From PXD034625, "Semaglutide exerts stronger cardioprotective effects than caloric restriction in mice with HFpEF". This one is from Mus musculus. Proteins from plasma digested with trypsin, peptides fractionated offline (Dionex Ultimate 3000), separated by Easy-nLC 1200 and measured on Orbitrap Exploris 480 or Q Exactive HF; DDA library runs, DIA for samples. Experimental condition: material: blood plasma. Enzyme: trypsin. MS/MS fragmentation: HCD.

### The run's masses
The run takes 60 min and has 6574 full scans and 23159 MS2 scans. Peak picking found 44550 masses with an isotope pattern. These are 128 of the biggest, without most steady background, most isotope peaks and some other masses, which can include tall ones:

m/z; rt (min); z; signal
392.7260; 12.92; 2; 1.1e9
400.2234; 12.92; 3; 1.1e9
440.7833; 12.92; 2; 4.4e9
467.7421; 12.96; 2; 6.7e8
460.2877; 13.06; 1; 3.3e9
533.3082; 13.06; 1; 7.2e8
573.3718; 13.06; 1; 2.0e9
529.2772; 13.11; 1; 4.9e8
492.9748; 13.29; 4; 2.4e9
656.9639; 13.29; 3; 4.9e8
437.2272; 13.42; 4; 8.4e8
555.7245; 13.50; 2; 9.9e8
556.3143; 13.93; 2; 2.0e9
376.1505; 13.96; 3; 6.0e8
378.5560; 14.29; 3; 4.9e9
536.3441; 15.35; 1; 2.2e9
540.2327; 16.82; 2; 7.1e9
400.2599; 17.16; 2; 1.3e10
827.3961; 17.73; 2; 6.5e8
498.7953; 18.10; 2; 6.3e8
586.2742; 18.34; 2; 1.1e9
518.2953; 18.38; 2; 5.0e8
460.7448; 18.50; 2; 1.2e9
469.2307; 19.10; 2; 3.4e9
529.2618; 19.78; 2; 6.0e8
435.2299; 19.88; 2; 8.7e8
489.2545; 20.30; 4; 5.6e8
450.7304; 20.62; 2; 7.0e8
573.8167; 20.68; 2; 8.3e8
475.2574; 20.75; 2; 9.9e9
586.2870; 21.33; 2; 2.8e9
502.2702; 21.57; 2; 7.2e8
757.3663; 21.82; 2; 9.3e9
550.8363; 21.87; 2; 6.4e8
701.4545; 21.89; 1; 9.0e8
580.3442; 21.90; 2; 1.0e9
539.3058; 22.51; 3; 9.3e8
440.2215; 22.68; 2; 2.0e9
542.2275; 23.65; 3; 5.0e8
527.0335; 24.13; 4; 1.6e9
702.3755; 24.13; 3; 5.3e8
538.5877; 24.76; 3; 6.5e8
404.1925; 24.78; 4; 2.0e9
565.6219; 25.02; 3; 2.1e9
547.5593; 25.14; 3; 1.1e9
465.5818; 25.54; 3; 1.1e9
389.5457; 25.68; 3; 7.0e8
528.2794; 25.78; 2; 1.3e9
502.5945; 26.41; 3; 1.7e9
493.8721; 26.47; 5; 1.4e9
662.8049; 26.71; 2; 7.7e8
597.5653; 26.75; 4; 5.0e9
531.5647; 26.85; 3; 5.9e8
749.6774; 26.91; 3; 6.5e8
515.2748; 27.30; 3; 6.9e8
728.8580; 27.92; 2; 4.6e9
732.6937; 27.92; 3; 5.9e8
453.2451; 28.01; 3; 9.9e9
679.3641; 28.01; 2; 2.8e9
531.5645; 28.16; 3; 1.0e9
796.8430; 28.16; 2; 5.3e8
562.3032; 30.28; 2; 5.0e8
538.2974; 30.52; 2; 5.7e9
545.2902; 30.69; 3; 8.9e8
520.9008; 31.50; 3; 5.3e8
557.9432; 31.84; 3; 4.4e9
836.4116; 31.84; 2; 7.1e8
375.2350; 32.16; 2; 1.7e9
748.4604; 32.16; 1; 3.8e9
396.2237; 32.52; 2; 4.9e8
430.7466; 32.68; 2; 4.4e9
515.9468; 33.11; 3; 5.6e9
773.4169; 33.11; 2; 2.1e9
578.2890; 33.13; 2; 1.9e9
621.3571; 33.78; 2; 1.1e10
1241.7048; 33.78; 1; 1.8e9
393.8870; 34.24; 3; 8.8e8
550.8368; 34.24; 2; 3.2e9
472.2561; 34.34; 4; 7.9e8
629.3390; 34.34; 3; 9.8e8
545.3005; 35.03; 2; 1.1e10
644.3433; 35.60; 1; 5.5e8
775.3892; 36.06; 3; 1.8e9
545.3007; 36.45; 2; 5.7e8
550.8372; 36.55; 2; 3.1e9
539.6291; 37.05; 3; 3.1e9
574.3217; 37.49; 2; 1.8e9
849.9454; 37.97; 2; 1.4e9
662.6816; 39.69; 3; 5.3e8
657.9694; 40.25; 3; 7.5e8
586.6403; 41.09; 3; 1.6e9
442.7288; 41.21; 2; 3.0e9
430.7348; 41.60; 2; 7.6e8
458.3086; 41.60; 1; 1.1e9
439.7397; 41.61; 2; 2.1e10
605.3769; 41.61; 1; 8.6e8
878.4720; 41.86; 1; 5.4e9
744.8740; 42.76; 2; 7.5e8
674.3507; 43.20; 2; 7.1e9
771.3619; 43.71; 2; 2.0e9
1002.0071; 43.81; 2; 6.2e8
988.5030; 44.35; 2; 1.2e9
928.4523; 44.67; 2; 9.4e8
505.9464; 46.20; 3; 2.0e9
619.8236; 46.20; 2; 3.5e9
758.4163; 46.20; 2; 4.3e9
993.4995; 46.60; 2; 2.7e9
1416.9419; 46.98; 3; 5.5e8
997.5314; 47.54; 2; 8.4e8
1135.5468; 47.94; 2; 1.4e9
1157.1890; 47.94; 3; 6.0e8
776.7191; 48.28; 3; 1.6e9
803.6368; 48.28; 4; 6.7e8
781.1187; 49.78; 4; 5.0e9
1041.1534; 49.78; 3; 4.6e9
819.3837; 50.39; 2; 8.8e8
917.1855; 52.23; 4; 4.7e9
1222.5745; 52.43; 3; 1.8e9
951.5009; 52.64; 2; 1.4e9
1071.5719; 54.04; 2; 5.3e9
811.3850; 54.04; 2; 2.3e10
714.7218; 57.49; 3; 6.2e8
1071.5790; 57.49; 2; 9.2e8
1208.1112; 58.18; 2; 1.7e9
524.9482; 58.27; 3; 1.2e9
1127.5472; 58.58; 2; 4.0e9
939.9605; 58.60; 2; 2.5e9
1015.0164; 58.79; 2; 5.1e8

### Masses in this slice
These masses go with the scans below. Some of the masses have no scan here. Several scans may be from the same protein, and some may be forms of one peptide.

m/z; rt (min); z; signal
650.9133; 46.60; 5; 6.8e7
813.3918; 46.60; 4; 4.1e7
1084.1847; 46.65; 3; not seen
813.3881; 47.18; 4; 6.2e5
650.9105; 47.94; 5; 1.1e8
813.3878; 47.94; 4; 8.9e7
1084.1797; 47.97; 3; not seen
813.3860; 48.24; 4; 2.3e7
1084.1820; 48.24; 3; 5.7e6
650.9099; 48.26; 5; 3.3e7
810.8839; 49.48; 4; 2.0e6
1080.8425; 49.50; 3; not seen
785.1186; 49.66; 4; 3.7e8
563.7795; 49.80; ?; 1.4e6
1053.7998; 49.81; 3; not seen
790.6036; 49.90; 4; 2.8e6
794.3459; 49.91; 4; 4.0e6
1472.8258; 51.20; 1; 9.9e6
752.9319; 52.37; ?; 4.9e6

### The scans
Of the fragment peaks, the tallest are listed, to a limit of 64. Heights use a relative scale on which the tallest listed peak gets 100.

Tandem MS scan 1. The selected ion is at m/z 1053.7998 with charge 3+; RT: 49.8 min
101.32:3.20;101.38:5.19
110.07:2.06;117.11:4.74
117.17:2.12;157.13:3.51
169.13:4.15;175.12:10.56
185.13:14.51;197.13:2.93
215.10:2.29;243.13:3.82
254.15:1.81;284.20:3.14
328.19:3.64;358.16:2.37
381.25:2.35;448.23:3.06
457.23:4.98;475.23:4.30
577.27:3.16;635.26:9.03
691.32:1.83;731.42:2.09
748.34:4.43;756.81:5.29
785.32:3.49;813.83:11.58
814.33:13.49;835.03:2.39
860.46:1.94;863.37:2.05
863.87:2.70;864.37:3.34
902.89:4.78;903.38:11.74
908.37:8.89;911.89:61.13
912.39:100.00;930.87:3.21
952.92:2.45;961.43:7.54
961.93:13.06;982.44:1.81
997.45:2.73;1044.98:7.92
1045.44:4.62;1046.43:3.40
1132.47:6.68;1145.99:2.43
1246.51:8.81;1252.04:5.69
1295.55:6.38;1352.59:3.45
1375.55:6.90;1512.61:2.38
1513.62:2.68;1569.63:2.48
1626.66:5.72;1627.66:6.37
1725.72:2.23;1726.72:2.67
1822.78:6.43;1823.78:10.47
Peptide: VDLEISPDFLAVPVGGHENSHC(+57.02)IC(+57.02)GNER with a calcium ion in place of two protons (+37.947 Da) (unlocalised)
Match probability: 0.90
Source protein: Pregnancy zone protein (Pzp, Q61838)
Peak annotations: {"912.39": "y16++ M+1", "911.89": "y16++", "185.13": "internal LA", "814.33": "y14++ M+1", "961.93": "y17++ M+1", "903.38": "y16-NH3++", "813.83": "y14++", "175.12": "y1", "1823.78": "y16 M+1", "635.26": "y5", "908.37": "y7", "1246.51": "y10", "1044.98": "y19-NH3++", "961.43": "y17++", "1375.55": "y11", "1132.47": "y9", "1822.78": "y16", "1295.55": "y23++", "1627.66": "y14 M+1", "1626.66": "y14", "1252.04": "y22++", "756.81": "y12++", "457.23": "b4", "902.89": "y16-H2O++", "1045.44": "y8", "748.34": "y6", "475.23": "y4", "169.13": "internal VP-CO", "243.13": "internal LE", "328.19": "b3", "157.13": "internal LA-CO", "785.32": "y13++", "864.37": "y15++ M+2", "577.27": "internal PVGGHE", "284.20": "internal LAV", "448.23": "internal PVGGH", "197.13": "internal VP", "863.87": "y15++ M+1", "1513.62": "y12 M+1", "1726.72": "y15 M+1", "1569.63": "y13", "952.92": "y17-NH3++", "1512.61": "y12", "358.16": "internal DLE", "381.25": "internal LAVP", "215.10": "b2", "1725.72": "y15", "110.07": "Imm-H", "863.37": "y15++", "982.44": "y26+++", "254.15": "internal PVG"}

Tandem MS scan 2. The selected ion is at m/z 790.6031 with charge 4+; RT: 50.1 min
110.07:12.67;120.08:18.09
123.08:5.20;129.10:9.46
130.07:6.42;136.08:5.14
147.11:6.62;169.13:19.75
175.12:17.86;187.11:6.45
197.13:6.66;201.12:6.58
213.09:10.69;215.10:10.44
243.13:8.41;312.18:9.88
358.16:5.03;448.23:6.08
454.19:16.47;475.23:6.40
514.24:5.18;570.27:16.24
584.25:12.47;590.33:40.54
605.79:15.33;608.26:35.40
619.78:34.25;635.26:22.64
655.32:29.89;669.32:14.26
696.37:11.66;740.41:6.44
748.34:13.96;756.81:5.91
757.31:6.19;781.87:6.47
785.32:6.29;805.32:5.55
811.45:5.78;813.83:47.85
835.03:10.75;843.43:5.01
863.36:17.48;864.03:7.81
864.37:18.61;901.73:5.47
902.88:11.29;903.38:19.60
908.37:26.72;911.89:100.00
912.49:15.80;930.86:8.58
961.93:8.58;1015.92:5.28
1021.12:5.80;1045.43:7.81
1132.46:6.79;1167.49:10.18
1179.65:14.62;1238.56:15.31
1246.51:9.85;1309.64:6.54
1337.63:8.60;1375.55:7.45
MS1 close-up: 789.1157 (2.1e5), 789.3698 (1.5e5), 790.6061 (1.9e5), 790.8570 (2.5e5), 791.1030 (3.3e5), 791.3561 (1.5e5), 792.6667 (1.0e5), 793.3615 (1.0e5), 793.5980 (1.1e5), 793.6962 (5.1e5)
Same neutral mass as scan 1, at another charge and at about the same time. Recurring here: that scan's y9, y10, y11, y12++, y13++, y14++, y15++ and y16++.
Peptide: VDLEISPDFLAVPVGGHENSHC(+57.02)IC(+57.02)GNER plus a calcium ion in place of two protons (+37.947 Da), site not determined
Match probability: 0.90
Source protein: Pregnancy zone protein (Pzp, Q61838)
Peak annotations: {"911.89": "y16++", "813.83": "y14++", "608.26": "y16+++", "908.37": "y7", "635.26": "y5", "169.13": "internal VP-CO", "903.38": "y16-NH3++", "864.37": "y23+++ M+1", "120.08": "Imm-F", "175.12": "y1", "863.36": "y15++", "1238.56": "b11", "748.34": "y6", "110.07": "Imm-H", "902.88": "y16-H2O++", "835.03": "y22+++", "215.10": "b2", "1246.51": "y10", "1337.63": "b12", "243.13": "internal LE", "1045.43": "y8", "864.03": "y23+++", "1375.55": "y11", "1132.46": "y9", "197.13": "internal VP", "201.12": "internal IS", "1309.64": "a12", "187.11": "a2", "475.23": "y4", "785.32": "y13++", "757.31": "y12++ M+1", "448.23": "internal PVGGH", "756.81": "y12++", "805.32": "y14-NH3++", "901.73": "y24+++", "358.16": "internal DLE"}

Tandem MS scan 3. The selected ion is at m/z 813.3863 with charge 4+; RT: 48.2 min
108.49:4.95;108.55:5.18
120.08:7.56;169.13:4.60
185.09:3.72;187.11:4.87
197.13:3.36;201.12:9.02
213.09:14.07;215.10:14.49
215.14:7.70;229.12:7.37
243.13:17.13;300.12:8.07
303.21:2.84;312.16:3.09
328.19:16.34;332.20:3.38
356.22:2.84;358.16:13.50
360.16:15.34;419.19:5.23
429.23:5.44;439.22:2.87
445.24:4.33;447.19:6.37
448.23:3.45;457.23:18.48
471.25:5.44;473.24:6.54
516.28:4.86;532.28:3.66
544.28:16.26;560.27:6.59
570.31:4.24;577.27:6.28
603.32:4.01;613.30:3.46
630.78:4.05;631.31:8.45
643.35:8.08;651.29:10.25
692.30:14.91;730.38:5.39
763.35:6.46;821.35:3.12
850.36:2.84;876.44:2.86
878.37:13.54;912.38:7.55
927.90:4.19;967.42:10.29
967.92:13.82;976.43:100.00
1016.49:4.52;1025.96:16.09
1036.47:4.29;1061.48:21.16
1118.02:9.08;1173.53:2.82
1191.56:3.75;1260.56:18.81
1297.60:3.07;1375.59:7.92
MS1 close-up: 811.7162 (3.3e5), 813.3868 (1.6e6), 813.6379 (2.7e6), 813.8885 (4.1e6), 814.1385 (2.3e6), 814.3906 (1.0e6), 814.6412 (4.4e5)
Against scan 1, the neutral mass is about 91.14 Da heavier. Shared peaks include that scan's b2, b3 and b4. Moved by the same mass, divided by the ion's charge: scan 1's y22++ to 1297.60 (y23++ here).
Peptide: VDLEISPDFLAVPVGGHEN(+0.98)SHC(+57.02)IC(+57.02)GNERK
Match probability: 0.99
Source protein: Pregnancy zone protein (Pzp, Q61838)
Peak annotations: {"976.43": "y17++", "1061.48": "y19++", "1260.56": "y10", "457.23": "b4", "243.13": "internal LE", "328.19": "b3", "544.28": "internal PDFLA", "1025.96": "y18++", "360.16": "internal PDF", "215.10": "b2", "213.09": "internal PD", "967.92": "y17-NH3++", "878.37": "y15++", "358.16": "internal DLE", "967.42": "y17-H2O++", "651.29": "y17+++", "1118.02": "y20++", "201.12": "internal IS", "643.35": "internal PDFLAV", "300.12": "internal SPD", "1375.59": "y11", "215.14": "internal LE-CO", "120.08": "Imm-F", "229.12": "internal DL", "473.24": "internal PDFL", "763.35": "y6", "447.19": "internal SPDF", "577.27": "internal PVGGHE", "471.25": "internal DLEI", "429.23": "a4", "187.11": "a2", "169.13": "internal VP-CO", "1016.49": "b9", "1036.47": "y8", "570.31": "b5", "927.90": "y16++", "630.78": "y10++", "603.32": "y5", "1191.56": "y21++", "185.09": "internal SP", "448.23": "internal PVGGH", "332.20": "internal FLA", "197.13": "internal VP", "821.35": "y13++", "1297.60": "y23++", "439.22": "b4-H2O", "876.44": "y7", "356.22": "internal LEI", "303.21": "y2", "1173.53": "y9"}

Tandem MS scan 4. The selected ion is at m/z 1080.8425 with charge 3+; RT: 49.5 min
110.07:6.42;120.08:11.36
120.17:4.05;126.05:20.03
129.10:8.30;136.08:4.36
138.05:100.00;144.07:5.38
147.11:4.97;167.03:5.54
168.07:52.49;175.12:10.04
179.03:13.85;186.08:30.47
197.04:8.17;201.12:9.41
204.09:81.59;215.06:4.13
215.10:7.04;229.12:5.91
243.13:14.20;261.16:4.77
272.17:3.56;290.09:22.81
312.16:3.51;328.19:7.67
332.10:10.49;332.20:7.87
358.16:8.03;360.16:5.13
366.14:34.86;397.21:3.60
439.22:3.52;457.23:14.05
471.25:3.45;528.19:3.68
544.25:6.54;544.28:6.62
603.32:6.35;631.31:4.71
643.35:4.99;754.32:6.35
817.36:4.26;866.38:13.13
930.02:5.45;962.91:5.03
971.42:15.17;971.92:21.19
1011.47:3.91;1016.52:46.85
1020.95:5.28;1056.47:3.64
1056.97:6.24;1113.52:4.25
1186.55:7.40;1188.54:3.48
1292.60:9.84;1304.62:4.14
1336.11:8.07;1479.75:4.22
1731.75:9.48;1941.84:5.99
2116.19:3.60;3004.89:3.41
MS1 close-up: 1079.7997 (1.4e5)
Peptide: VDLEISPDFLAVPVGGHENSHC(+57.02)IC(+47.98)GNERK
Match probability: 0.40
Source protein: Pregnancy zone protein (Pzp, Q61838), if the peptide is right
Peak annotations: {"971.92": "y17++ M+1", "971.42": "y17++", "457.23": "b4", "120.08": "Imm-F", "1292.60": "y23++", "129.10": "y1-H2O", "1336.11": "y24++", "328.19": "b3", "1186.55": "y21++", "215.10": "b2", "110.07": "Imm-H", "754.32": "y6", "603.32": "y5", "1056.97": "y19++ M+1", "1941.84": "y17", "1020.95": "y18++", "962.91": "y17-NH3++", "147.11": "y1", "1056.47": "y19++", "439.22": "b4-H2O"}

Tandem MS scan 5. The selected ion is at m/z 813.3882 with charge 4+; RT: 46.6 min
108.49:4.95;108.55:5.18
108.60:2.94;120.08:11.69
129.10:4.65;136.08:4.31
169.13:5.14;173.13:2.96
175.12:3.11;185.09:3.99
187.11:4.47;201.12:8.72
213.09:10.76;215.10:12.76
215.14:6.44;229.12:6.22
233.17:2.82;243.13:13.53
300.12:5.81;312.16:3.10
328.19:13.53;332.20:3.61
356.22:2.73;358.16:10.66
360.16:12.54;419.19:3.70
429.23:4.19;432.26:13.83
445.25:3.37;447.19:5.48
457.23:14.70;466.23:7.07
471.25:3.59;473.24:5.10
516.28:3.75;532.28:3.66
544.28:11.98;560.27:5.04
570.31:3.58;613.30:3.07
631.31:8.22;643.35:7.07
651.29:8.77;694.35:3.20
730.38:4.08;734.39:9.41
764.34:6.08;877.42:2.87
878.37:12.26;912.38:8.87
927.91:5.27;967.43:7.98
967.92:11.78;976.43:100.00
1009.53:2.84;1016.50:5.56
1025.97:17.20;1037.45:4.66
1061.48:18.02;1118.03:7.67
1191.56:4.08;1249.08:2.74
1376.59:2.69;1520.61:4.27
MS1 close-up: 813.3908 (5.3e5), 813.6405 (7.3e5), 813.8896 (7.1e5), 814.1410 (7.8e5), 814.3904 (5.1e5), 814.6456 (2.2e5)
The same precursor as scan 3, but 2 min earlier. A modification may sit on another residue here, which would move the fragments between the two sites. Shared peaks include that scan's y15++, y16++, y17++, y17+++, y18++, y19++, y20++ and y21++.
Peptide: VDLEISPDFLAVPVGGHENSHC(+57.02)IC(+57.02)GN(+0.98)ERK
Match probability: 0.98
Source protein: Pregnancy zone protein (Pzp, Q61838)
Peak annotations: {"976.43": "y17++", "1061.48": "y19++", "1025.97": "y18++", "457.23": "b4", "432.26": "y3", "243.13": "internal LE", "328.19": "b3", "215.10": "b2", "360.16": "internal PDF", "878.37": "y15++", "544.28": "internal PDFLA", "967.92": "y17-NH3++", "120.08": "Imm-F", "213.09": "internal PD", "358.16": "internal DLE", "651.29": "y17+++", "201.12": "internal IS", "967.43": "y17-H2O++", "1118.03": "y20++", "643.35": "internal PDFLAV", "215.14": "internal LE-CO", "229.12": "internal DL", "764.34": "y6", "300.12": "internal SPD", "1016.50": "b9", "447.19": "internal SPDF", "927.91": "y16++", "473.24": "internal PDFL", "1037.45": "y8", "129.10": "y1-H2O", "187.11": "a2", "429.23": "a4", "1191.56": "y21++", "185.09": "internal SP", "332.20": "internal FLA", "471.25": "internal DLEI", "570.31": "b5", "173.13": "internal IS-CO", "877.42": "y7", "1249.08": "y22++", "356.22": "internal LEI"}

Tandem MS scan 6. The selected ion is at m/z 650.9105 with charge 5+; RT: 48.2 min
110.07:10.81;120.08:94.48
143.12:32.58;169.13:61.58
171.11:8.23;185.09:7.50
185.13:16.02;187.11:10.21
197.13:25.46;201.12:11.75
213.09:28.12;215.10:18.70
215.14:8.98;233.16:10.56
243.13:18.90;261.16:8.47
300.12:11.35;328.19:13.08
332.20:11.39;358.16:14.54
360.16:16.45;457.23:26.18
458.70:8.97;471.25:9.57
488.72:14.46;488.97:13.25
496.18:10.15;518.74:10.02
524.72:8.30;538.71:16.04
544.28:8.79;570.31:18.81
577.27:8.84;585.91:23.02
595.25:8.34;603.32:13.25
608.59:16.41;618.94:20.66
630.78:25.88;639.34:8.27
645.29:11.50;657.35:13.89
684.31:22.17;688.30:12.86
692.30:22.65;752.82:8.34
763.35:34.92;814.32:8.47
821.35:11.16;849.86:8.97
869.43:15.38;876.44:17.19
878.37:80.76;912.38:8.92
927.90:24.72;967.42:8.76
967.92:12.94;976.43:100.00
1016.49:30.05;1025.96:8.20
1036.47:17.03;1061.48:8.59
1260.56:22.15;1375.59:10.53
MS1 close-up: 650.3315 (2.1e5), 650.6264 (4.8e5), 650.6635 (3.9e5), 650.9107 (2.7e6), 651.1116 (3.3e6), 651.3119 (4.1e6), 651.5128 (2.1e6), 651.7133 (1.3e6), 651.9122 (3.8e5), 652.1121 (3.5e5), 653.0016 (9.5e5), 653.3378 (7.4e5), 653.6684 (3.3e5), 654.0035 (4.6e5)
The same neutral mass as scan 3, at another charge and at about the same time. Shared peaks include scan 3's y10++, y11, y13++, y15++, y16++, y17++, y18++ and y19++.
Peptide: VDLEISPDFLAVPVGGHEN(+0.98)SHC(+57.02)IC(+57.02)GNERK
Match probability: 0.99
Source protein: Pregnancy zone protein (Pzp, Q61838)
Peak annotations: {"976.43": "y17++", "120.08": "Imm-F", "878.37": "y15++", "169.13": "internal VP-CO", "763.35": "y6", "143.12": "internal AV-CO", "1016.49": "b9", "213.09": "internal PD", "457.23": "b4", "630.78": "y10++", "197.13": "internal VP", "927.90": "y16++", "585.91": "y15+++", "684.31": "y18+++", "1260.56": "y10", "618.94": "y16+++", "243.13": "internal LE", "570.31": "b5", "215.10": "b2", "876.44": "y7", "1036.47": "y8", "360.16": "internal PDF", "185.13": "internal LA", "869.43": "b8", "358.16": "internal DLE", "657.35": "b6", "603.32": "y5", "328.19": "b3", "967.92": "y17-NH3++", "688.30": "y11++", "201.12": "internal IS", "332.20": "internal FLA", "300.12": "internal SPD", "821.35": "y13++", "110.07": "Imm-H", "233.16": "internal FL-CO", "1375.59": "y11", "187.11": "a2", "518.74": "y8++", "471.25": "internal DLEI", "215.14": "internal LE-CO", "849.86": "y14++", "577.27": "internal PVGGHE", "544.28": "internal PDFLA", "967.42": "y17-H2O++", "1061.48": "y19++", "261.16": "internal FL", "752.82": "y12++", "639.34": "b6-H2O", "171.11": "internal AV", "1025.96": "y18++", "185.09": "internal SP"}

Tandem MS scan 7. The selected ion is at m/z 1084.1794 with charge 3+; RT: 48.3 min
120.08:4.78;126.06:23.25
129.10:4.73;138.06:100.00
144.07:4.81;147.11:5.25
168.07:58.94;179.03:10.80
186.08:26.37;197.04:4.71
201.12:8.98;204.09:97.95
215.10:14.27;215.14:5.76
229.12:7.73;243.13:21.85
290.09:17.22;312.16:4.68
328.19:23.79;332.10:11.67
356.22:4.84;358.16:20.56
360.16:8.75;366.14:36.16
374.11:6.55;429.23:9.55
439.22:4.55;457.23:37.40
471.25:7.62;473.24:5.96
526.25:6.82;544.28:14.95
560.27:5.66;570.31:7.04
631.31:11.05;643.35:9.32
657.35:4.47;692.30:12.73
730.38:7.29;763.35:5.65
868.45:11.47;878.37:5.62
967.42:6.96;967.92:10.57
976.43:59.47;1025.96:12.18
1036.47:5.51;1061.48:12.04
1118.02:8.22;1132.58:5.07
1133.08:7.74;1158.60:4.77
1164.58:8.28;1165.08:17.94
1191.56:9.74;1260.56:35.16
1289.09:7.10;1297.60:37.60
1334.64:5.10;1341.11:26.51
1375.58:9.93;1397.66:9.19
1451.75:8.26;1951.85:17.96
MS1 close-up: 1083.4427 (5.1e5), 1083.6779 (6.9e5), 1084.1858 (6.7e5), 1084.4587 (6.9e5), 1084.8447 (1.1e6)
Same neutral mass as scan 6, at another charge and at about the same time. Recurring here: that scan's y6, y8, y10, y11, y15++, y17++, y18++ and y19++.
Peptide: VDLEISPDFLAVPVGGHEN(+0.98)SHC(+57.02)IC(+57.02)GNERK
Match probability: 0.98
Source protein: Pregnancy zone protein (Pzp, Q61838)
Peak annotations: {"976.43": "y17++", "1297.60": "y23++", "457.23": "b4", "1260.56": "y10", "1341.11": "y24++", "328.19": "b3", "358.16": "internal DLE", "1951.85": "y17", "544.28": "internal PDFLA", "215.10": "b2", "1025.96": "y18++", "1061.48": "y19++", "967.92": "y17-NH3++", "1375.58": "y11", "1191.56": "y21++", "429.23": "a4", "643.35": "internal PDFLAV", "1397.66": "y25++", "360.16": "internal PDF", "1118.02": "y20++", "471.25": "internal DLEI", "1289.09": "y23-NH3++", "570.31": "b5", "967.42": "y17-H2O++", "473.24": "internal PDFL", "763.35": "y6", "878.37": "y15++", "1036.47": "y8", "147.11": "y1", "356.22": "internal LEI", "120.08": "Imm-F", "129.10": "y1-H2O", "439.22": "b4-H2O", "657.35": "b6"}

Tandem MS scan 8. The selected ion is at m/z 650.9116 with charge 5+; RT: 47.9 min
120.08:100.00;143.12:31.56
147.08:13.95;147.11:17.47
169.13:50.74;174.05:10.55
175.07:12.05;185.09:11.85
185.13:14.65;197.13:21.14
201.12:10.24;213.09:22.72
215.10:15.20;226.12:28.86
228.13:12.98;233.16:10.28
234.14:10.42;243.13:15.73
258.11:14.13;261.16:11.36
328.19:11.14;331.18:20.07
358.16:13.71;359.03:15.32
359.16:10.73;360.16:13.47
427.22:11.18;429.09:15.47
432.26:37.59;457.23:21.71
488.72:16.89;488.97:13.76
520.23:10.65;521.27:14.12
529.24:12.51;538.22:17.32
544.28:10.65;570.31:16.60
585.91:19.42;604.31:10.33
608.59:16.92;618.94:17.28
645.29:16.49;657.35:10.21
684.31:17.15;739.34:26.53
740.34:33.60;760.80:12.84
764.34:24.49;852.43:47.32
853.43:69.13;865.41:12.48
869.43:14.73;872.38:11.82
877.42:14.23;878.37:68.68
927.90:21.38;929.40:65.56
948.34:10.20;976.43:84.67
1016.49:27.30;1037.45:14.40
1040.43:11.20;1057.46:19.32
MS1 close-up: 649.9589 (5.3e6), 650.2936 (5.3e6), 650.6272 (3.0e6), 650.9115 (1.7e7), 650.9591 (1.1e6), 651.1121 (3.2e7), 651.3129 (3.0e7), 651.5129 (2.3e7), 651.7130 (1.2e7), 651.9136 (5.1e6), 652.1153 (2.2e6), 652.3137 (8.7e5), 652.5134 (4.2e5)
Same neutral mass as scan 5, at another charge. The peaks in common include that scan's b9, y3, y6, y7, y8, y15++, y16++ and y17++.
Peptide: VDLEISPDFLAVPVGGHENSHC(+57.02)IC(+57.02)GN(+0.98)ERK
Match probability: 0.98
Source protein: Pregnancy zone protein (Pzp, Q61838)
Peak annotations: {"120.08": "Imm-F", "976.43": "y17++", "878.37": "y15++", "169.13": "internal VP-CO", "432.26": "y3", "1016.49": "b9", "764.34": "y6", "213.09": "internal PD", "457.23": "b4", "927.90": "y16++", "197.13": "internal VP", "585.91": "y15+++", "147.11": "y1", "618.94": "y16+++", "684.31": "y18+++", "570.31": "b5", "243.13": "internal LE", "215.10": "b2", "869.43": "b8", "185.13": "internal LA", "1037.45": "y8", "877.42": "y7", "358.16": "internal DLE", "360.16": "internal PDF", "865.41": "y23+++", "185.09": "internal SP", "427.22": "internal EISP", "328.19": "b3", "544.28": "internal PDFLA", "604.31": "y5", "201.12": "internal IS", "657.35": "b6"}

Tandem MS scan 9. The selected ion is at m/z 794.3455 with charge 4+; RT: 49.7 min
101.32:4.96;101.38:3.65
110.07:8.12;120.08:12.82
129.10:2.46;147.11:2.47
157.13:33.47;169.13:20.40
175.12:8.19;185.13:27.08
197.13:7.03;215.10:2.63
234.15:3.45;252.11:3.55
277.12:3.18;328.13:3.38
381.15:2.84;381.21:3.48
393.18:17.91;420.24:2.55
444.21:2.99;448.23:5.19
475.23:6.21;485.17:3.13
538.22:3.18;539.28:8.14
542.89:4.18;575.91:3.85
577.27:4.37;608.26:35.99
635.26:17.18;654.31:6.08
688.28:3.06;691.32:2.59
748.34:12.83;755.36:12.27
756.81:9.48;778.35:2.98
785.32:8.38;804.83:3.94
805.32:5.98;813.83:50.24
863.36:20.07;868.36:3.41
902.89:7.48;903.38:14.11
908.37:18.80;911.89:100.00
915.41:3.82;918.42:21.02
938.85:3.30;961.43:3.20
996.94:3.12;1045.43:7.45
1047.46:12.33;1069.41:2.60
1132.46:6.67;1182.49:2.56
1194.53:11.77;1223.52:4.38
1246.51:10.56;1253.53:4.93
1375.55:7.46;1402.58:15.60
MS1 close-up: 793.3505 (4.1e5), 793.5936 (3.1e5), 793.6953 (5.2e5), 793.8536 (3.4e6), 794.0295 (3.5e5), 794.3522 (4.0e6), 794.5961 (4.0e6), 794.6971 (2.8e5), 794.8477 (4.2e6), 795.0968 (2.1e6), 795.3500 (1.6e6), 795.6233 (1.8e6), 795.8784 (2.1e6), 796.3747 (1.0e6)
Relative to scan 2, the neutral mass is about 14.97 Da heavier. The peaks in common include scan 2's y10, y11, y12++, y13++, y14++, y15++, y16++ and y16+++. Shifted by that mass: scan 2's b11 to 1253.53.
Peptide: VDLEISPDFLAVPVGGHENSHC(+57.02)IC(+57.02)GNER + an iron(III) ion in place of three protons (+52.911 Da) (site open)
Match probability: 0.90
Source protein: Pregnancy zone protein (Pzp, Q61838)
Peak annotations: {"911.89": "y16++", "813.83": "y14++", "608.26": "y16+++", "157.13": "internal LA-CO", "185.13": "internal LA", "169.13": "internal VP-CO", "863.36": "y15++", "908.37": "y7", "635.26": "y5", "903.38": "y16-NH3++", "748.34": "y6", "120.08": "Imm-F", "1246.51": "y10", "756.81": "y12++", "785.32": "y13++", "175.12": "y1", "110.07": "Imm-H", "902.89": "y16-H2O++", "1375.55": "y11", "1045.43": "y8", "197.13": "internal VP", "1132.46": "y9", "475.23": "y4", "805.32": "y14-NH3++", "448.23": "internal PVGGH", "1253.53": "b11", "577.27": "internal PVGGHE", "542.89": "y14+++", "804.83": "y14-H2O++", "575.91": "y15+++", "252.11": "internal GGH", "961.43": "y17++", "996.94": "y18++", "688.28": "y11++", "381.15": "internal HEN", "215.10": "b2", "1069.41": "b9", "1182.49": "b10"}

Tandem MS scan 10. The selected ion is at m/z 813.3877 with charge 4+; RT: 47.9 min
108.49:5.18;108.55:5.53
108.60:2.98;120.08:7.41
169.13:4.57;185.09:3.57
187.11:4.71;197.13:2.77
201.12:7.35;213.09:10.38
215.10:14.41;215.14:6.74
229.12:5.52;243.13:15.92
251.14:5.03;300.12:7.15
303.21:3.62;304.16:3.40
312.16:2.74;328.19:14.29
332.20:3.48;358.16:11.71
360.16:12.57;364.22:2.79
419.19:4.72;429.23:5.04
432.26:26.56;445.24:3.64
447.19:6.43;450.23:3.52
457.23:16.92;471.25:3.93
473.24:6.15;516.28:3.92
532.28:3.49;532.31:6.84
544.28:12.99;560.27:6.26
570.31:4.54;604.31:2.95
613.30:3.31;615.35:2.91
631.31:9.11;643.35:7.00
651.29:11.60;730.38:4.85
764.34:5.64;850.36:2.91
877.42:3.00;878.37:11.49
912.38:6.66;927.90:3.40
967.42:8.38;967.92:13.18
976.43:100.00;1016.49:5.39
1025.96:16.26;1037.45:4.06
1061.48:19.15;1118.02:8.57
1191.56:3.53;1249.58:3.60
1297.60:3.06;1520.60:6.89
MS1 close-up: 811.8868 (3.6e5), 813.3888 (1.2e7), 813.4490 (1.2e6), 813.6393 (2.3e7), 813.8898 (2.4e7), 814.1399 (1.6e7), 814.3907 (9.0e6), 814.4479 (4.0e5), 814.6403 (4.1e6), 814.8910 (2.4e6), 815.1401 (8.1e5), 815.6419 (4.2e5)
Same neutral mass as scan 8, in a different charge state and at about the same time. The peaks in common include scan 8's y3, y5, y6, y7, y8, y15++, y16++ and y17++.
Peptide: VDLEISPDFLAVPVGGHENSHC(+57.02)IC(+57.02)GN(+0.98)ERK
Match probability: 0.98
Source protein: Pregnancy zone protein (Pzp, Q61838)
Peak annotations: {"976.43": "y17++", "432.26": "y3", "1061.48": "y19++", "457.23": "b4", "1025.96": "y18++", "243.13": "internal LE", "215.10": "b2", "328.19": "b3", "967.92": "y17-NH3++", "544.28": "internal PDFLA", "360.16": "internal PDF", "358.16": "internal DLE", "651.29": "y17+++", "878.37": "y15++", "213.09": "internal PD", "1118.02": "y20++", "967.42": "y17-H2O++", "120.08": "Imm-F", "201.12": "internal IS", "300.12": "internal SPD", "643.35": "internal PDFLAV", "215.14": "internal LE-CO", "447.19": "internal SPDF", "473.24": "internal PDFL", "764.34": "y6", "229.12": "internal DL", "1016.49": "b9", "429.23": "a4", "187.11": "a2", "169.13": "internal VP-CO", "570.31": "b5", "1037.45": "y8", "471.25": "internal DLEI", "303.21": "y2", "185.09": "internal SP", "1191.56": "y21++", "332.20": "internal FLA", "927.90": "y16++", "1297.60": "y23++", "877.42": "y7", "604.31": "y5", "197.13": "internal VP"}

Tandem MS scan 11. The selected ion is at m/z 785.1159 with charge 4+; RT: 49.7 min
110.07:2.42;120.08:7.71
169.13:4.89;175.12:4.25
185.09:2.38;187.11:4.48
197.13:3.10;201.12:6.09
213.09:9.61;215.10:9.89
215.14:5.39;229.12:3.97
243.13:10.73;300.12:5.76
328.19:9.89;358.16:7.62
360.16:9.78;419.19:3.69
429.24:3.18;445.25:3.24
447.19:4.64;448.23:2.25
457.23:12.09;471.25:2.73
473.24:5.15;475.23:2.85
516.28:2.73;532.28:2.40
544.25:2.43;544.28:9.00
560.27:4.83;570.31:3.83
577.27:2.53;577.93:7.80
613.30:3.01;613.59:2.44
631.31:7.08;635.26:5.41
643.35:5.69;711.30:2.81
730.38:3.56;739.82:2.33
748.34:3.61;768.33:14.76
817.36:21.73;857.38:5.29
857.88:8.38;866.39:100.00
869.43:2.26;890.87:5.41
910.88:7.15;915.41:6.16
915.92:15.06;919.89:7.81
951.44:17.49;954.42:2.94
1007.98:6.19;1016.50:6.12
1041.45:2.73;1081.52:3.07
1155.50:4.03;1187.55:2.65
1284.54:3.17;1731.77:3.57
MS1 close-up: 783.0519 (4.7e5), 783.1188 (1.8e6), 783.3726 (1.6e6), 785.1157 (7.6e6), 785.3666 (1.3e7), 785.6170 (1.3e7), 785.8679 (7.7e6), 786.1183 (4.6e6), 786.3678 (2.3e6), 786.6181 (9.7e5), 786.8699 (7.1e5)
Peptide: VDLEISPDFLAVP(+15.99)VGGHENSHC(+57.02)IC(+57.02)GNER
Match probability: 0.15
Could also be: VDLEISPDFLAVPVGGH(+15.99)ENSHC(+57.02)IC(+57.02)GNER, 0.10; VDLEISPDFLAVPVGGHENSH(+15.99)C(+57.02)IC(+57.02)GNER, 0.10
These differ only in where the modification sits.
Source protein: Pregnancy zone protein (Pzp, Q61838), if the peptide is right
Peak annotations for the first candidate: {"457.23": "b4", "215.10": "b2", "328.19": "b3", "919.89": "y16++", "120.08": "Imm-F", "910.88": "y16-H2O++", "1016.50": "b9", "635.26": "y5", "187.11": "a2", "175.12": "y1", "570.31": "b5", "748.34": "y6", "429.24": "a4", "475.23": "y4", "613.59": "y16+++", "110.07": "Imm-H", "869.43": "b8"}

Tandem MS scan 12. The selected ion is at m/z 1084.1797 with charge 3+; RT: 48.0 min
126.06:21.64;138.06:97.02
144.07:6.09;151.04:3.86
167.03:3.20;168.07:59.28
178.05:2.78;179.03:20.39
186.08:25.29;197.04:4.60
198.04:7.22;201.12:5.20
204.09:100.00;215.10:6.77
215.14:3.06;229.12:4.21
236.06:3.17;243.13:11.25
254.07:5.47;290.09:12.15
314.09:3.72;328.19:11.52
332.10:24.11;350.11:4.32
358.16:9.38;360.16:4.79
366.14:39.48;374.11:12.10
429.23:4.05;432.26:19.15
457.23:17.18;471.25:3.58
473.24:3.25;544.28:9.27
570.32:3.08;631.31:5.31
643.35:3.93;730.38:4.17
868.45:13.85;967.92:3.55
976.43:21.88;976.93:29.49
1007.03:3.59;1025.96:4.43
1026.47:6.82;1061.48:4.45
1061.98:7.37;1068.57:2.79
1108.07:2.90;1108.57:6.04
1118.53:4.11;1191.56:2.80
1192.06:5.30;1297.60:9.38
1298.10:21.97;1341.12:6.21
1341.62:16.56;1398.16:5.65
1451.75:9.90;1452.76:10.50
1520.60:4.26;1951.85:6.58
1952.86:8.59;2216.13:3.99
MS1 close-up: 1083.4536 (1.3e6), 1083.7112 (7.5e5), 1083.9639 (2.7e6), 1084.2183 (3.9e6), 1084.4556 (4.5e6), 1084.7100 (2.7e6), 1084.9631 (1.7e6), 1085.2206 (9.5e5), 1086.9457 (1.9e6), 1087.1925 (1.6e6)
Same precursor as scan 7 and at about the same time. A modification may sit on another residue here, which would move the fragments between the two sites. Recurring here: that scan's b5, y17, y17++, y18++, y19++, y21++, y23++ and y24++.
Peptide: VDLEISPDFLAVPVGGHENSHC(+57.02)IC(+57.02)GN(+0.98)ERK
Match probability: 0.80
Could also be: VDLEISPDFLAVPVGGHEN(+0.98)SHC(+57.02)IC(+57.02)GNERK, 0.05
These differ only in where the modification sits.
Source protein: Pregnancy zone protein (Pzp, Q61838)
Peak annotations for the first candidate: {"976.93": "y17++ M+1", "1298.10": "y23++ M+1", "976.43": "y17++", "432.26": "y3", "457.23": "b4", "1341.62": "y24++ M+1", "328.19": "b3", "1297.60": "y23++", "1952.86": "y17 M+1", "1061.98": "y19++ M+1", "1026.47": "y18++ M+1", "215.10": "b2", "1951.85": "y17", "1341.12": "y24++", "1192.06": "y21++ M+1", "1061.48": "y19++", "1025.96": "y18++", "429.23": "a4", "967.92": "y17-NH3++", "570.32": "b5", "1191.56": "y21++"}

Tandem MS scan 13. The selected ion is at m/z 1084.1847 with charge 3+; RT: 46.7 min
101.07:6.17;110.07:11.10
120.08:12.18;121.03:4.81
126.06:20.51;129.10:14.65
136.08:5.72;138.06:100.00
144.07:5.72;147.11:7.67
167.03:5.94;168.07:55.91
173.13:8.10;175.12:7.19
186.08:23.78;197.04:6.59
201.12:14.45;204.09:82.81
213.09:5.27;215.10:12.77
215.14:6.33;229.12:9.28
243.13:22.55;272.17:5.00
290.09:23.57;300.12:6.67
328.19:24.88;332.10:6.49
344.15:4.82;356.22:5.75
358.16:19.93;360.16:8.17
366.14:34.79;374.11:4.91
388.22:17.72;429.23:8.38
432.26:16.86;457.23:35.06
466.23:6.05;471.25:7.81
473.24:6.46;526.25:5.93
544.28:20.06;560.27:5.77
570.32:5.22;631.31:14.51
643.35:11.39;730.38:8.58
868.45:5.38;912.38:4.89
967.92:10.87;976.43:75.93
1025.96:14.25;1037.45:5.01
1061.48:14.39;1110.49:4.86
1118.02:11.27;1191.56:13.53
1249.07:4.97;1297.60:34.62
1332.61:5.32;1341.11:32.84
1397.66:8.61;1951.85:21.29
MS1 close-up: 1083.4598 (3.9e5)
Same neutral mass as scan 5, in a different charge state and at about the same time. Recurring here: scan 5's y3, y8, y17++, y18++, y19++, y20++, y21++ and y22++.
Peptide: VDLEISPDFLAVPVGGHENSHC(+57.02)IC(+57.02)GN(+0.98)ERK
Match probability: 0.98
Source protein: Pregnancy zone protein (Pzp, Q61838)
Peak annotations: {"976.43": "y17++", "457.23": "b4", "1297.60": "y23++", "1341.11": "y24++", "328.19": "b3", "1951.85": "y17", "544.28": "internal PDFLA", "358.16": "internal DLE", "432.26": "y3", "129.10": "y1-H2O", "1061.48": "y19++", "1025.96": "y18++", "1191.56": "y21++", "215.10": "b2", "120.08": "Imm-F", "643.35": "internal PDFLAV", "1118.02": "y20++", "110.07": "Imm-H", "967.92": "y17-NH3++", "1397.66": "y25++", "429.23": "a4", "360.16": "internal PDF", "471.25": "internal DLEI", "147.11": "y1", "300.12": "internal SPD", "473.24": "internal PDFL", "356.22": "internal LEI", "1332.61": "y24-NH3++", "570.32": "b5", "1037.45": "y8", "1249.07": "y22++"}

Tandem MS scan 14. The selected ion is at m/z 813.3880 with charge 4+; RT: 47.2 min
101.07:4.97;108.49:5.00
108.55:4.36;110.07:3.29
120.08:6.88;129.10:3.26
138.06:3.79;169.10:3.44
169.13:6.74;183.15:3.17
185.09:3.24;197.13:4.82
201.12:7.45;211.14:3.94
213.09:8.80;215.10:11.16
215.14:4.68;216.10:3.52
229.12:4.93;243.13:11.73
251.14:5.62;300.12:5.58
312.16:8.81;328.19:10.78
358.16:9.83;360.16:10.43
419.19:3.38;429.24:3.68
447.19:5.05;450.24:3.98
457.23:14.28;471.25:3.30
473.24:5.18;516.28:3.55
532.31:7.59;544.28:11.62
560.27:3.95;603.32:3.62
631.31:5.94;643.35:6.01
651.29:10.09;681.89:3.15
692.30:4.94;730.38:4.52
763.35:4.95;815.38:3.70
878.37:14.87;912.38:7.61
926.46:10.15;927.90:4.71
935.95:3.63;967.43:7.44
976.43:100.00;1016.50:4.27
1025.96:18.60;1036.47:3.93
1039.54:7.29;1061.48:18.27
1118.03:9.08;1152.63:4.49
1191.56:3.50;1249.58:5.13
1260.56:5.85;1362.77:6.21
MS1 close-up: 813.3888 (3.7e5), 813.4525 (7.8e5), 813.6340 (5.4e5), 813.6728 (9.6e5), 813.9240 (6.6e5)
The same precursor as scan 5. A modification may sit on another residue here, which would move the fragments between the two sites. Shared peaks include scan 5's y15++, y16++, y17++, y17+++, y18++, y19++, y20++ and y21++.
Peptide: VDLEISPDFLAVPVGGHEN(+0.98)SHC(+57.02)IC(+57.02)GNERK
Match probability: 0.90
Source protein: Pregnancy zone protein (Pzp, Q61838)
Peak annotations: {"976.43": "y17++", "1025.96": "y18++", "1061.48": "y19++", "878.37": "y15++", "457.23": "b4", "243.13": "internal LE", "544.28": "internal PDFLA", "215.10": "b2", "328.19": "b3", "360.16": "internal PDF", "651.29": "y17+++", "358.16": "internal DLE", "1118.03": "y20++", "213.09": "internal PD", "201.12": "internal IS", "967.43": "y17-H2O++", "120.08": "Imm-F", "169.13": "internal VP-CO", "643.35": "internal PDFLAV", "1260.56": "y10", "300.12": "internal SPD", "473.24": "internal PDFL", "447.19": "internal SPDF", "763.35": "y6", "229.12": "internal DL", "197.13": "internal VP", "927.90": "y16++", "215.14": "internal LE-CO", "1016.50": "b9", "1036.47": "y8", "429.24": "a4", "603.32": "y5", "1191.56": "y21++", "471.25": "internal DLEI", "110.07": "Imm-H", "129.10": "y1-H2O", "185.09": "internal SP"}

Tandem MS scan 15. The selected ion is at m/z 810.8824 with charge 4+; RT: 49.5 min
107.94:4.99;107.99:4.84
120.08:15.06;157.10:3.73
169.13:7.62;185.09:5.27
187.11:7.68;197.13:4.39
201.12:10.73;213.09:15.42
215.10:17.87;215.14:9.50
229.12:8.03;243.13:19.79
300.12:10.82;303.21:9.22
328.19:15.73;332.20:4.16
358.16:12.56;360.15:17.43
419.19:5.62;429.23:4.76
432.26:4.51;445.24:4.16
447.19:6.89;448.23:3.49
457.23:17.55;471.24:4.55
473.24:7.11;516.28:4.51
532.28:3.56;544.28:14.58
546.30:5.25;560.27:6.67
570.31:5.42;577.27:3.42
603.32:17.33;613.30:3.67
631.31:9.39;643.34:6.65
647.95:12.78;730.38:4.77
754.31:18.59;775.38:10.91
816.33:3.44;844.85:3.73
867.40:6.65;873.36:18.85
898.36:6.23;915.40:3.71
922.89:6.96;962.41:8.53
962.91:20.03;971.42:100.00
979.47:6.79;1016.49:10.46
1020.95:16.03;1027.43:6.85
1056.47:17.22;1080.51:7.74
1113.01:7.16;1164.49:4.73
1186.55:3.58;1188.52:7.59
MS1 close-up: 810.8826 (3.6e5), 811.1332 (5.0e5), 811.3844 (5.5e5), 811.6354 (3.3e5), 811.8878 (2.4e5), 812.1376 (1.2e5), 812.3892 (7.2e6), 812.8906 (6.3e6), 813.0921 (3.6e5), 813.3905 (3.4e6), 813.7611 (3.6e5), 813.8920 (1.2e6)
Compared with scan 3, this peptide measures about 10.02 Da lighter. The peaks in common include scan 3's b2, b3, b4, b5, b9, y2 and y5. Moved by the same mass, divided by the ion's charge: scan 3's y13++ to 816.33, y15++ to 873.36, y16++ to 922.89, y17++ to 971.42, y17+++ to 647.95.
Peptide: VDLEISPDFLAVPVGGHENSHC(+57.02)IC(+47.98)GNERK
Match probability: 0.90
Source protein: Pregnancy zone protein (Pzp, Q61838)
Peak annotations: {"971.42": "y17++", "962.91": "y17-NH3++", "243.13": "internal LE", "873.36": "y15++", "754.31": "y6", "215.10": "b2", "457.23": "b4", "360.15": "internal PDF", "603.32": "y5", "1056.47": "y19++", "1020.95": "y18++", "328.19": "b3", "213.09": "internal PD", "120.08": "Imm-F", "544.28": "internal PDFLA", "647.95": "y17+++", "358.16": "internal DLE", "300.12": "internal SPD", "201.12": "internal IS", "1016.49": "b9", "215.14": "internal LE-CO", "303.21": "y2", "962.41": "y17-H2O++", "229.12": "internal DL", "187.11": "a2", "169.13": "internal VP-CO", "1113.01": "y20++", "473.24": "internal PDFL", "922.89": "y16++", "447.19": "internal SPDF", "1027.43": "y8", "643.34": "internal PDFLAV", "867.40": "y7", "570.31": "b5", "185.09": "internal SP", "546.30": "y4", "429.23": "a4", "1164.49": "y9", "471.24": "internal DLEI", "432.26": "y3", "197.13": "internal VP", "332.20": "internal FLA", "157.10": "internal VG", "844.85": "y14++", "1186.55": "y21++", "448.23": "internal PVGGH", "816.33": "y13++", "577.27": "internal PVGGHE"}

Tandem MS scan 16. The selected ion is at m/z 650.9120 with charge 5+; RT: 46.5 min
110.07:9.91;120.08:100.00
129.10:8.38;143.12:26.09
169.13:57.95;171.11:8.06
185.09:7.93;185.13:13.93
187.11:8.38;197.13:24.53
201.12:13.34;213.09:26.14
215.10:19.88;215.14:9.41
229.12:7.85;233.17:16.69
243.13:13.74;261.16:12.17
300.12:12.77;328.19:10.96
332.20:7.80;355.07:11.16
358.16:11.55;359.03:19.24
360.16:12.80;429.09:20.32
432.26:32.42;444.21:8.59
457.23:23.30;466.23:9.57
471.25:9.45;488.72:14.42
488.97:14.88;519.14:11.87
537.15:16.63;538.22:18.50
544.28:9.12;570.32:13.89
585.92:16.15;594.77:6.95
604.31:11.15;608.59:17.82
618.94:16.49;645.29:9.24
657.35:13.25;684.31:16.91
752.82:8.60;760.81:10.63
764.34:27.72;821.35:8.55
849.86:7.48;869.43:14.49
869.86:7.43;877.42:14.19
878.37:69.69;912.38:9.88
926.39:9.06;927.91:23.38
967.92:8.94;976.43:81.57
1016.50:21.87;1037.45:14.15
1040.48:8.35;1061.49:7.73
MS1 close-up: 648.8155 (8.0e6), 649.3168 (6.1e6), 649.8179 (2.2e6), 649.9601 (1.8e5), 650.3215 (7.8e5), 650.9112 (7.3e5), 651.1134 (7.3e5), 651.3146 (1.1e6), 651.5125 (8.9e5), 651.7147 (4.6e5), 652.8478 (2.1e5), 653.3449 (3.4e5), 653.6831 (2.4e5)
Same neutral mass as scan 5, at another charge and at about the same time. Shared peaks include that scan's y3, y6, y7, y8, y15++, y16++, y17++ and y19++.
Peptide: VDLEISPDFLAVPVGGHENSHC(+57.02)IC(+57.02)GN(+0.98)ERK
Match probability: 0.98
Source protein: Pregnancy zone protein (Pzp, Q61838)
Peak annotations: {"120.08": "Imm-F", "976.43": "y17++", "878.37": "y15++", "169.13": "internal VP-CO", "432.26": "y3", "764.34": "y6", "213.09": "internal PD", "143.12": "internal AV-CO", "197.13": "internal VP", "927.91": "y16++", "457.23": "b4", "1016.50": "b9", "215.10": "b2", "684.31": "y18+++", "233.17": "internal FL-CO", "618.94": "y16+++", "585.92": "y15+++", "869.43": "b8", "877.42": "y7", "1037.45": "y8", "185.13": "internal LA", "570.32": "b5", "243.13": "internal LE", "201.12": "internal IS", "657.35": "b6", "360.16": "internal PDF", "300.12": "internal SPD", "261.16": "internal FL", "358.16": "internal DLE", "604.31": "y5", "328.19": "b3", "110.07": "Imm-H", "471.25": "internal DLEI", "215.14": "internal LE-CO", "544.28": "internal PDFLA", "967.92": "y17-NH3++", "752.82": "y12++", "821.35": "y13++", "129.10": "y1-H2O", "187.11": "a2", "171.11": "internal AV", "185.09": "internal SP", "229.12": "internal DL", "332.20": "internal FLA", "1061.49": "y19++", "849.86": "y14++", "869.86": "y15-NH3++"}

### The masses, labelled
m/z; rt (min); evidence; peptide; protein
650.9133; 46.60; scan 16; VDLEISPDFLAVPVGGHENSHC(+57.02)IC(+57.02)GN(+0.98)ERK; Pzp
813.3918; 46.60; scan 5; VDLEISPDFLAVPVGGHENSHC(+57.02)IC(+57.02)GN(+0.98)ERK; Pzp
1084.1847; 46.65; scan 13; VDLEISPDFLAVPVGGHENSHC(+57.02)IC(+57.02)GN(+0.98)ERK; Pzp
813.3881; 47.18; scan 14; VDLEISPDFLAVPVGGHEN(+0.98)SHC(+57.02)IC(+57.02)GNERK; Pzp
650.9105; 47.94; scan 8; VDLEISPDFLAVPVGGHENSHC(+57.02)IC(+57.02)GN(+0.98)ERK; Pzp
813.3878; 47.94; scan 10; VDLEISPDFLAVPVGGHENSHC(+57.02)IC(+57.02)GN(+0.98)ERK; Pzp
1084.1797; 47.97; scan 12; VDLEISPDFLAVPVGGHENSHC(+57.02)IC(+57.02)GN(+0.98)ERK (site uncertain); Pzp
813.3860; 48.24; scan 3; VDLEISPDFLAVPVGGHEN(+0.98)SHC(+57.02)IC(+57.02)GNERK; Pzp
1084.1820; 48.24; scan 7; VDLEISPDFLAVPVGGHEN(+0.98)SHC(+57.02)IC(+57.02)GNERK; Pzp
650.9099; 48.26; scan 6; VDLEISPDFLAVPVGGHEN(+0.98)SHC(+57.02)IC(+57.02)GNERK; Pzp
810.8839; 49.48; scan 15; VDLEISPDFLAVPVGGHENSHC(+57.02)IC(+47.98)GNERK; Pzp
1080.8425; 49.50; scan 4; VDLEISPDFLAVPVGGHENSHC(+57.02)IC(+47.98)GNERK (only a guess); Pzp, if the peptide is right
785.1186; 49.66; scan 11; VDLEISPDFLAVP(+15.99)VGGHENSHC(+57.02)IC(+57.02)GNER (only a guess); Pzp, if the peptide is right
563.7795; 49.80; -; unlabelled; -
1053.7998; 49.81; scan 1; VDLEISPDFLAVPVGGHENSHC(+57.02)IC(+57.02)GNER + a calcium ion in place of two protons (+37.947 Da) (site open); Pzp
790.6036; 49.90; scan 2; VDLEISPDFLAVPVGGHENSHC(+57.02)IC(+57.02)GNER and a calcium ion in place of two protons (+37.947 Da), position not fixed by the fragments; Pzp
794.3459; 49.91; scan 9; VDLEISPDFLAVPVGGHENSHC(+57.02)IC(+57.02)GNER, carrying an iron(III) ion in place of three protons (+52.911 Da) at an undetermined site; Pzp
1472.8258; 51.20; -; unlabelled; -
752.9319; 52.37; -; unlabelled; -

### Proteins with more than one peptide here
- Scans 1, 2, 3, 5, 6, 7, 8, 9, 10, 12, 13, 14, 15 and 16: 2 peptides of Pregnancy zone protein (Pzp, Q61838). These scans cover residues 838-866 of its 1495 residues. Scans 4 and 11 may belong here too.